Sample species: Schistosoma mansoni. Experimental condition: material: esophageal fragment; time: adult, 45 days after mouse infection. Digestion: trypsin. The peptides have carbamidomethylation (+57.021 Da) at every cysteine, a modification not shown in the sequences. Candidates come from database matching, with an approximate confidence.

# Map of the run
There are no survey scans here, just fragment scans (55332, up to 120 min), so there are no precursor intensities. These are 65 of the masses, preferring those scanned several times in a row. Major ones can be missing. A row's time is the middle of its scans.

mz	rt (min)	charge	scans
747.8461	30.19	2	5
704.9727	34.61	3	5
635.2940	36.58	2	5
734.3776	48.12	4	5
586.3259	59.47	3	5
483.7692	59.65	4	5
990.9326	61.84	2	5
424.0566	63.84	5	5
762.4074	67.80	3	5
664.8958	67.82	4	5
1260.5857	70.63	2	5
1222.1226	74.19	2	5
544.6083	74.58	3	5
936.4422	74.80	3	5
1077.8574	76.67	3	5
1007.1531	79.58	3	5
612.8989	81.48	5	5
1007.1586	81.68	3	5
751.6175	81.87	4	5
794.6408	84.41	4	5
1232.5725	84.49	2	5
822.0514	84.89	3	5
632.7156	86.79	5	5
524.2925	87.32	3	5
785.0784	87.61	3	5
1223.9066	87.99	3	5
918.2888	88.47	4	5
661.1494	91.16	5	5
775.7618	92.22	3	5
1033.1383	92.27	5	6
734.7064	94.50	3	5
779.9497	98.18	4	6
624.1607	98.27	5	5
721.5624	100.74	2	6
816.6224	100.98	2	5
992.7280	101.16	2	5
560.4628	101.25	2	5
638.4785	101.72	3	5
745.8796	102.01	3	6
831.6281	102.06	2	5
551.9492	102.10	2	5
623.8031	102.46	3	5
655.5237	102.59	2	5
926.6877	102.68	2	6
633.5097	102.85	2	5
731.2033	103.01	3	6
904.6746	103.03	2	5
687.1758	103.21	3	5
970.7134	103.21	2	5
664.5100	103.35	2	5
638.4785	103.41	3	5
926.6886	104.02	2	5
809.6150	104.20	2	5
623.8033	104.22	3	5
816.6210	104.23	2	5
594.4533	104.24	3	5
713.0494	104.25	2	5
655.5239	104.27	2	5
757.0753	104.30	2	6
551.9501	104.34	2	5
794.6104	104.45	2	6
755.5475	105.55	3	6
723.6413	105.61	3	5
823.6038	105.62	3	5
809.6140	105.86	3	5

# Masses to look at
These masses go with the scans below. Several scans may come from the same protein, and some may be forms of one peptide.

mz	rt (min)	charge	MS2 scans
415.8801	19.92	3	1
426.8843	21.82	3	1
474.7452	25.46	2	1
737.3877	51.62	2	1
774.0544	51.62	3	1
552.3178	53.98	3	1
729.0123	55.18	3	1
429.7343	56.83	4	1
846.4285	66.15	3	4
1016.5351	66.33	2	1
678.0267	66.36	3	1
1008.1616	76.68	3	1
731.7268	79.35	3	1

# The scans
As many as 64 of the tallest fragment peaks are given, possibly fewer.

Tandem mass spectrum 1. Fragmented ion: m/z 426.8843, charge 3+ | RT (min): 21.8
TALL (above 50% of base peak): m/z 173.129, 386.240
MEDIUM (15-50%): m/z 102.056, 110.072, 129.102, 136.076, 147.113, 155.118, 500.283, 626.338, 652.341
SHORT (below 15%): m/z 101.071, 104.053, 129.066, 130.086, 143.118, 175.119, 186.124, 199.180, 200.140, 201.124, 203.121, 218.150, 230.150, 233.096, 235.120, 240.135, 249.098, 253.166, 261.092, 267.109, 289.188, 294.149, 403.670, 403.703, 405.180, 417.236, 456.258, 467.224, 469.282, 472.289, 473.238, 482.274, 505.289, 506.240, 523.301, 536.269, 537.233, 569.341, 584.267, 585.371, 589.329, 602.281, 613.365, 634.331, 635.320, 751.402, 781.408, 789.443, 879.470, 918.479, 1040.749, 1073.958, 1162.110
Proposed peptides:
- LRETLENEM(ox)K [highly likely]
Identified fragments:
mz,ion
147.113,y1
294.149,y2
537.233,y4
500.283,b4
613.365,b5
129.102,y1-H2O
130.086,y1-NH3
230.150,y2-CH4SO
405.180,y3-H2O
473.238,y4-CH4SO
602.281,y5-CH4SO
253.166,b2-NH3
482.274,b4-H2O
472.289,a4
585.371,a5
102.056,imm. E
104.053,imm. M

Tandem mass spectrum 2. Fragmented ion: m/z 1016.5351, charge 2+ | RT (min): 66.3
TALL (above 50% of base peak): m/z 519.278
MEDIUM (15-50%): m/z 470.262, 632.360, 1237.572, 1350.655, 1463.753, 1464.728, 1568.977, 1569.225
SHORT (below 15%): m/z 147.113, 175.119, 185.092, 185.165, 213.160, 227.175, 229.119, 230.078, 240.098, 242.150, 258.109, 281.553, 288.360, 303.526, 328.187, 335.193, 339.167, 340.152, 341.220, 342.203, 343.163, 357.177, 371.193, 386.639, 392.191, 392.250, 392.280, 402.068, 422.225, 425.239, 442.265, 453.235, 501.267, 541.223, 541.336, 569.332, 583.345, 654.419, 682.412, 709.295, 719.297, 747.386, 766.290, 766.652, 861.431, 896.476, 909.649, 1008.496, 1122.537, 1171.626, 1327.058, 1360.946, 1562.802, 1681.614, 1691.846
Proposed peptides:
- VLQEVLLDNFNDLPSSTK [almost certain]
Identified fragments:
mz,ion
147.113,y1
335.193,y3
422.225,y4
519.278,y5
632.360,y6
747.386,y7
861.431,y8
1008.496,y9
1122.537,y10
1237.572,y11
1350.655,y12
1463.753,y13
1562.802,y14
1691.846,y15
213.160,b2
341.220,b3
470.262,b4
569.332,b5
682.412,b6
1171.626,b10
501.267,y5-H2O
453.235,b4-NH3
185.165,a2
442.265,a4
541.336,a5
654.419,a6
185.092,internal PS
227.175,internal LL
229.119,internal EV
230.078,internal DN
240.098,internal QE-H2O
242.150,internal LQ
258.109,internal QE
339.167,internal QEV-H2O
342.203,internal EVL
343.163,internal LDN
357.177,internal QEV
371.193,internal LQE

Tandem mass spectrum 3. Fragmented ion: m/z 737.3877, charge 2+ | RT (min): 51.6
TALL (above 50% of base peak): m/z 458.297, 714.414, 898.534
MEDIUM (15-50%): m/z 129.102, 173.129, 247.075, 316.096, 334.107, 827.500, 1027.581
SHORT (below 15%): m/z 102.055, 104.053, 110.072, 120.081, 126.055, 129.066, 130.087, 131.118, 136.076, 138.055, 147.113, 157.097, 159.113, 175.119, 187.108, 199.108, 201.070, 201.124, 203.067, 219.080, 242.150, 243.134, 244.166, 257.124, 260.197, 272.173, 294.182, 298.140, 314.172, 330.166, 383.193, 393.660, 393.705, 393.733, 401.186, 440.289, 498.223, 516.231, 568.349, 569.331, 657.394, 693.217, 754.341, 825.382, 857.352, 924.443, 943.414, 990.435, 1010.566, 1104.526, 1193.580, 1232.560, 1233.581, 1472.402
Proposed peptides:
- MDSLEALGAQPTLK [almost certain]
Identified fragments:
mz,ion
147.113,y1
260.197,y2
458.297,y4
657.394,y6
714.414,y7
827.500,y8
898.534,y9
1027.581,y10
247.075,b2
334.107,b3
129.102,y1-H2O
130.087,y1-NH3
440.289,y4-H2O
568.349,y5-H2O
569.331,y5-NH3
316.096,b3-H2O
219.080,a2
129.066,internal GA
173.129,internal SL-CO
199.108,internal PT
201.124,internal SL
203.067,internal DS
242.150,internal ALG
243.134,internal LE
257.124,internal GAQ
314.172,internal LEA
330.166,internal SLE
102.055,imm. E
104.053,imm. M

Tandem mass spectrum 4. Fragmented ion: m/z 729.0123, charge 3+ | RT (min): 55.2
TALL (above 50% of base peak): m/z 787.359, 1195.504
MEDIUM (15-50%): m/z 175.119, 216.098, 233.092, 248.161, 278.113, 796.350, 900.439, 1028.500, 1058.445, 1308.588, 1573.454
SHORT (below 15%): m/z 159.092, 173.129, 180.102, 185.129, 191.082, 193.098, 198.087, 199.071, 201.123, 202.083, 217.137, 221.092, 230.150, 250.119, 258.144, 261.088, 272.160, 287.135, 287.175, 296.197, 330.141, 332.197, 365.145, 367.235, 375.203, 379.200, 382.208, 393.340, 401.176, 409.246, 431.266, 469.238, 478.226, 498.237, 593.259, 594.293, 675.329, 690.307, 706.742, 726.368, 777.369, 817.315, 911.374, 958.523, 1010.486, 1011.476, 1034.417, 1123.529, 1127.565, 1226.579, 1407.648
Proposed peptides:
- YNSQALSLIHFDSDNTMTK [almost certain]
Identified fragments:
mz,ion
248.161,y2
379.200,y3
594.293,y5
796.350,y7
911.374,y8
1058.445,y9
1195.504,y10
1308.588,y11
1011.476,y18++
278.113,b2
365.145,b3
230.150,y2-H2O
261.088,b2-NH3
250.119,a2
173.129,internal LS-CO
185.129,internal AL
198.087,internal SQ-H2O
201.123,internal LS
202.083,internal NS
216.098,internal SQ
272.160,internal ALS
287.135,internal SQA
330.141,internal NSQ
401.176,internal NSQA

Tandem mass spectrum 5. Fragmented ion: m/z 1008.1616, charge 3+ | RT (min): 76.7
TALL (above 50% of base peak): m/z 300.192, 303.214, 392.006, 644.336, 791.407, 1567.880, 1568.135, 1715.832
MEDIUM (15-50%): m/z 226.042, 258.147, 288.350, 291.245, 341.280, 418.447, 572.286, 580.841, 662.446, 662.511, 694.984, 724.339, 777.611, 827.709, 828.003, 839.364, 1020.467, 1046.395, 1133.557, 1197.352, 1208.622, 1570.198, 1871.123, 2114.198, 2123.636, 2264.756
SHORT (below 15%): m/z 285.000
Proposed peptides:
- SVILNLYTCDQPVAEWLNDFPEDKR [highly likely]
Identified fragments:
mz,ion
303.214,y2
644.336,y5
791.407,y6
1020.467,y8
1133.557,y9
1715.832,y14
300.192,b3

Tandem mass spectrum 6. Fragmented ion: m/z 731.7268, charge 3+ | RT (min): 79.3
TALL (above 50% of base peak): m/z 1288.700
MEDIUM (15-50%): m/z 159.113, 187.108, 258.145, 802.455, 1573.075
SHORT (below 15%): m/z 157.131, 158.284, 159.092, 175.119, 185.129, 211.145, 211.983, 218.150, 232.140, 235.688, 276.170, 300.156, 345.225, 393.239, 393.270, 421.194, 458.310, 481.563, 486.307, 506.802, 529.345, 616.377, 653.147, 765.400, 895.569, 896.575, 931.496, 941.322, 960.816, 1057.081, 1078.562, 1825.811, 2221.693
Proposed peptides:
- SVALDSGFKPLFEWSAIIGR [almost certain]
Identified fragments:
mz,ion
175.119,y1
232.140,y2
345.225,y3
458.310,y4
529.345,y5
616.377,y6
802.455,y7
931.496,y8
1078.562,y9
1288.700,y11
187.108,b2
258.145,b3
159.113,a2
185.129,internal AL
211.145,internal PL
276.170,internal FK
300.156,internal ALD
486.307,internal FKPL
159.092,imm. W

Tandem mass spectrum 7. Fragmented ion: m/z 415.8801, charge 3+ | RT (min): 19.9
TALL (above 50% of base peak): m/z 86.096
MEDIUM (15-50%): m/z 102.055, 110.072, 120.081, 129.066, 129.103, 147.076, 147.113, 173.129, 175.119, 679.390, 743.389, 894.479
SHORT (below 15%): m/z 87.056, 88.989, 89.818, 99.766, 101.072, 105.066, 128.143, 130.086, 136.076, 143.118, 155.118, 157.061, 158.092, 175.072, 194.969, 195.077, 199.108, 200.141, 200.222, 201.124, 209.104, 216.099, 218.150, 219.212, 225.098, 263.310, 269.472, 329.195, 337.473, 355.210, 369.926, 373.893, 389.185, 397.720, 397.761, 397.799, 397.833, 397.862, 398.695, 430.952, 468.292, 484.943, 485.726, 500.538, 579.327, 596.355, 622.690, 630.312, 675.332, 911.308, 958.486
Proposed peptides:
- SSISQM(ox)QLHAK [almost certain]
Identified fragments:
mz,ion
147.113,y1
218.150,y2
355.210,y3
468.292,y4
596.355,y5
743.389,y6
958.486,y8
175.072,b2
129.103,y1-H2O
130.086,y1-NH3
200.141,y2-H2O
201.124,y2-NH3
579.327,y5-NH3
679.390,y6-CH4SO
894.479,y8-CH4SO
157.061,b2-H2O
147.076,a2
209.104,internal HA
216.099,internal SQ
389.185,internal M(ox)QL
86.096,imm. L/I
101.072,imm. Q
110.072,imm. H

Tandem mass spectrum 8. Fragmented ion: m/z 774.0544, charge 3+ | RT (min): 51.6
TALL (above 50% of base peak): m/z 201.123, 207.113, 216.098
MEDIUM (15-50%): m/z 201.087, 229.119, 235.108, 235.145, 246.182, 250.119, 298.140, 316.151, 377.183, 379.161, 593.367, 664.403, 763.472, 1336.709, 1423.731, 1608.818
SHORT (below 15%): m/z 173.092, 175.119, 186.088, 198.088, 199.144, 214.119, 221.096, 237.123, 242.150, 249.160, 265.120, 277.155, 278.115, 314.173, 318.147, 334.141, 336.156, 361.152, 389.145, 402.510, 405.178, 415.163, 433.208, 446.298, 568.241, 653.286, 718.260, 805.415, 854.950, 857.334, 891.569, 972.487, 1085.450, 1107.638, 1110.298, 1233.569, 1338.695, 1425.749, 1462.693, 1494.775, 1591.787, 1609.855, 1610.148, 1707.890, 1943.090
Proposed peptides:
- AYTNYVNASNDTDKVAFSIVK [almost certain]
Identified fragments:
mz,ion
246.182,y2
446.298,y4
593.367,y5
664.403,y6
763.472,y7
891.569,y8
1107.638,y10
1336.709,y12
1423.731,y13
1494.775,y14
1608.818,y15
1707.890,y16
235.108,b2
336.156,b3
1591.787,y15-NH3
318.147,b3-H2O
207.113,a2
186.088,internal NA
198.088,internal TN-H2O
201.123,internal SI
214.119,internal VN
216.098,internal TN
237.123,internal YT-CO
250.119,internal NY-CO
265.120,internal YT
278.115,internal NY
361.152,internal YTN-H2O
377.183,internal NYV
379.161,internal YTN

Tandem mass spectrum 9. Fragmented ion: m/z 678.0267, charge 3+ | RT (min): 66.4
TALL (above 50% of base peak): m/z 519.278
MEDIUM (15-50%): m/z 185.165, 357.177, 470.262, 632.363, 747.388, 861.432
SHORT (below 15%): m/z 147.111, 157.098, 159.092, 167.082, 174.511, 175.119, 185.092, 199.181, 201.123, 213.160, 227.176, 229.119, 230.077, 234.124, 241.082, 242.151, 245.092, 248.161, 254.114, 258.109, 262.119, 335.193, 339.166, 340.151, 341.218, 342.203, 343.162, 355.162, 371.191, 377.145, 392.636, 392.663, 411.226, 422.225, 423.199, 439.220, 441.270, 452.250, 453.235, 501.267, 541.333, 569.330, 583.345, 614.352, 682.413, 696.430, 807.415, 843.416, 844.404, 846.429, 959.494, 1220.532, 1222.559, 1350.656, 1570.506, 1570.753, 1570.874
The same neutral mass as scan 2, at another charge and at about the same time. The peaks in common include scan 2's y1, y3, y4, y5, y6, y7, y8 and y12.
Proposed peptides:
- VLQEVLLDNFNDLPSSTK [almost certain]
Identified fragments:
mz,ion
147.111,y1
248.161,y2
335.193,y3
422.225,y4
519.278,y5
632.363,y6
747.388,y7
861.432,y8
1350.656,y12
846.429,y15++
213.160,b2
341.218,b3
470.262,b4
569.330,b5
682.413,b6
501.267,y5-H2O
614.352,y6-H2O
843.416,y8-H2O
844.404,y8-NH3
452.250,b4-H2O
453.235,b4-NH3
185.165,a2
541.333,a5
157.098,internal PS-CO
167.082,internal PS-H2O
185.092,internal PS
199.181,internal LL-CO
201.123,internal EV-CO
227.176,internal LL
229.119,internal EV
230.077,internal DN
234.124,internal NF-CO
242.151,internal LQ
258.109,internal QE
262.119,internal NF
339.166,internal QEV-H2O
342.203,internal EVL
343.162,internal LDN
357.177,internal QEV
371.191,internal LQE
377.145,internal DNF
441.270,internal VLLD

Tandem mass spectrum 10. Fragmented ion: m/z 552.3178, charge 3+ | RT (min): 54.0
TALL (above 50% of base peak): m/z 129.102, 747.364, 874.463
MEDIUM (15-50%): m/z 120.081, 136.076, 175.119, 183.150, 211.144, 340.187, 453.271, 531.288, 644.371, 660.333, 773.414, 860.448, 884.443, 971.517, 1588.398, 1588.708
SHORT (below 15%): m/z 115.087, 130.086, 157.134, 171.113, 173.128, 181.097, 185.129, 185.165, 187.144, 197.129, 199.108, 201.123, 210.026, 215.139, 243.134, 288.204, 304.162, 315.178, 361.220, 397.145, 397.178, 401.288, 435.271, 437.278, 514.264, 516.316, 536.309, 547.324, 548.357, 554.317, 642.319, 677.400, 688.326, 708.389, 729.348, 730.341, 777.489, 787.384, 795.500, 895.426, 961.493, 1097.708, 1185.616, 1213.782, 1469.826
Proposed peptides:
- LKPLELTLSENLER [almost certain]
Identified fragments:
mz,ion
175.119,y1
304.162,y2
531.288,y4
660.333,y5
747.364,y6
860.448,y7
961.493,y8
795.500,b7
514.264,y4-NH3
642.319,y5-H2O
729.348,y6-H2O
730.341,y6-NH3
1185.616,y10-H2O
777.489,b7-H2O
554.317,b10-NH3++
340.187,internal PLE
453.271,internal PLEL

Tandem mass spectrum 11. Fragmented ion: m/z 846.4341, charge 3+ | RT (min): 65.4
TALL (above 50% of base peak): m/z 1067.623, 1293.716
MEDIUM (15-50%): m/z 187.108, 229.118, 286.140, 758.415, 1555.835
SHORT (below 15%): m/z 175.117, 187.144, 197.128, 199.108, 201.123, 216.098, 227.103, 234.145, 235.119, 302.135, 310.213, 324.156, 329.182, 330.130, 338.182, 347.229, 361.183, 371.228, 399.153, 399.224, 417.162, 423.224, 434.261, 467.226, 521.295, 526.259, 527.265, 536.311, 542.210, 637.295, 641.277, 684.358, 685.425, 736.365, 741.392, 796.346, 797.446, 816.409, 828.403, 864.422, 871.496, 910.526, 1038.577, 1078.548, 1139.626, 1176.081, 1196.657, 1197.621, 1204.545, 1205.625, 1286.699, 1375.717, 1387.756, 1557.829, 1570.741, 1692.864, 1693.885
Proposed peptides:
- SVDDVETVHPATFTGALLYSSLSK [almost certain]
Identified fragments:
mz,ion
234.145,y2
347.229,y3
434.261,y4
521.295,y5
684.358,y6
797.446,y7
399.224,y7++
910.526,y8
1038.577,y10
1139.626,y11
1286.699,y12
1387.756,y13
1555.835,y15
187.108,b2
302.135,b3
417.162,b4
399.153,b4-H2O
330.130,internal VDD
338.182,internal TVH
467.226,internal ETVH
Probably mixed in: SQIFSTAADNQPTVTIQVFEGER (3+), giving b2 216.098, b3 329.182, y3 361.183, y5 637.295, y6 736.365, y7 864.422, y9 1078.548, y12 1375.717

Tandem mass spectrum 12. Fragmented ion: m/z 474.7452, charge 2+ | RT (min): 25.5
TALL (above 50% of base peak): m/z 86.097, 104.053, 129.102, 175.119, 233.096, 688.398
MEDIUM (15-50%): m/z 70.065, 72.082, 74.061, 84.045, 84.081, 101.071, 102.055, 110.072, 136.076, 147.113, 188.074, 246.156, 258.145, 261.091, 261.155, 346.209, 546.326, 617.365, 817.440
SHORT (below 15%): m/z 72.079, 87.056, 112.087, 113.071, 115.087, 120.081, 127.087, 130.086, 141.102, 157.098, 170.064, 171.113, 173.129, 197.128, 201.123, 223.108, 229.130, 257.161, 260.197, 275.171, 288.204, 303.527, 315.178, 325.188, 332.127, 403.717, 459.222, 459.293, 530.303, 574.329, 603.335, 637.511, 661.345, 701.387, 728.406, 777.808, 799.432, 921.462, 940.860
Proposed peptides:
- MEAASLAQK [almost certain]
Identified fragments:
mz,ion
147.113,y1
275.171,y2
346.209,y3
459.293,y4
546.326,y5
617.365,y6
688.398,y7
817.440,y8
261.091,b2
332.127,b3
129.102,y1-H2O
130.086,y1-NH3
257.161,y2-H2O
258.145,y2-NH3
799.432,y8-H2O
233.096,a2
173.129,internal SL-CO
201.123,internal SL
84.045,imm. E-H2O
84.081,imm. K-NH3
86.097,imm. L/I
101.071,imm. Q
102.055,imm. E
104.053,imm. M

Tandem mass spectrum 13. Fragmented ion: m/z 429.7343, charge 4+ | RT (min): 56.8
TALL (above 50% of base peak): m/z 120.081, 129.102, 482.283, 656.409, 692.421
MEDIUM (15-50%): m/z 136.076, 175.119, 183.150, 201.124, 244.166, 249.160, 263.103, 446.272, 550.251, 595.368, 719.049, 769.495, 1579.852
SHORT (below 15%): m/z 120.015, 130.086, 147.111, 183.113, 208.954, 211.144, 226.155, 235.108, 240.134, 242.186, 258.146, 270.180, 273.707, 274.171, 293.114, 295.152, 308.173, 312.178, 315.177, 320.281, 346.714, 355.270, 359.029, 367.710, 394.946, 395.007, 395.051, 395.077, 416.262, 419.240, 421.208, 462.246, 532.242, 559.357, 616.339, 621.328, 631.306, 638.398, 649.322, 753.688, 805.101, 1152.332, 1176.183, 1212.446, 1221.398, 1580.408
Proposed peptides:
- KEYEVFDLPLGLHR [almost certain]
Identified fragments:
mz,ion
175.119,y1
312.178,y2
482.283,y4
595.368,y5
692.421,y6
346.714,y6++
258.146,b2
421.208,b3
550.251,b4
649.322,b5
295.152,y2-NH3
240.134,b2-H2O
532.242,b4-H2O
631.306,b5-H2O
621.328,a5
183.150,internal LP-CO
211.144,internal LP
235.108,internal FD-CO
263.103,internal FD
293.114,internal EY
308.173,internal GLH
120.081,imm. F
136.076,imm. Y

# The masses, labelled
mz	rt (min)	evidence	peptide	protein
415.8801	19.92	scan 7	SSISQM(ox)QLHAK	VPS13C protein, putative (A0A5K4EB16)
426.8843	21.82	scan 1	LRETLENEM(ox)K	VPS13C protein, putative (A0A5K4EB16)
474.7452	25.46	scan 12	MEAASLAQK	VPS13C protein, putative (A0A5K4EB16)
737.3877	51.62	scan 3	MDSLEALGAQPTLK	VPS13C protein, putative (A0A5K4EB16)
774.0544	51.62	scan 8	AYTNYVNASNDTDKVAFSIVK	VPS13C protein, putative (A0A5K4EB16)
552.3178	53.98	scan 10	LKPLELTLSENLER	VPS13C protein, putative (A0A5K4EB16)
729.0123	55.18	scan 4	YNSQALSLIHFDSDNTMTK	VPS13C protein, putative (A0A5K4EB16)
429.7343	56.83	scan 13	KEYEVFDLPLGLHR	VPS13C protein, putative (A0A5K4EB16)
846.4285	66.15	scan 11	SVDDVETVHPATFTGALLYSSLSK	VPS13C protein, putative (A0A5K4EB16)
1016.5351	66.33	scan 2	VLQEVLLDNFNDLPSSTK	VPS13C protein, putative (A0A5K4EB16)
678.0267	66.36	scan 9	VLQEVLLDNFNDLPSSTK	VPS13C protein, putative (A0A5K4EB16)
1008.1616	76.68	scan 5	SVILNLYTCDQPVAEWLNDFPEDKR	VPS13C protein, putative (A0A5K4EB16)
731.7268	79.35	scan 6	SVALDSGFKPLFEWSAIIGR	VPS13C protein, putative (A0A5K4EB16)

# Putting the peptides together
- Scans 1, 2, 3, 4, 5, 6, 7, 8, 9, 10, 11, 12 and 13: 12 peptides of VPS13C protein, putative (A0A5K4EB16). These scans cover residues 554-567, 1170-1179, 1207-1215, 1521-1538, 1594-1618, 2148-2166, 2586-2599, 2628-2651, 3116-3150, 3189-3199 and 3226-3245 of its 3733 residues.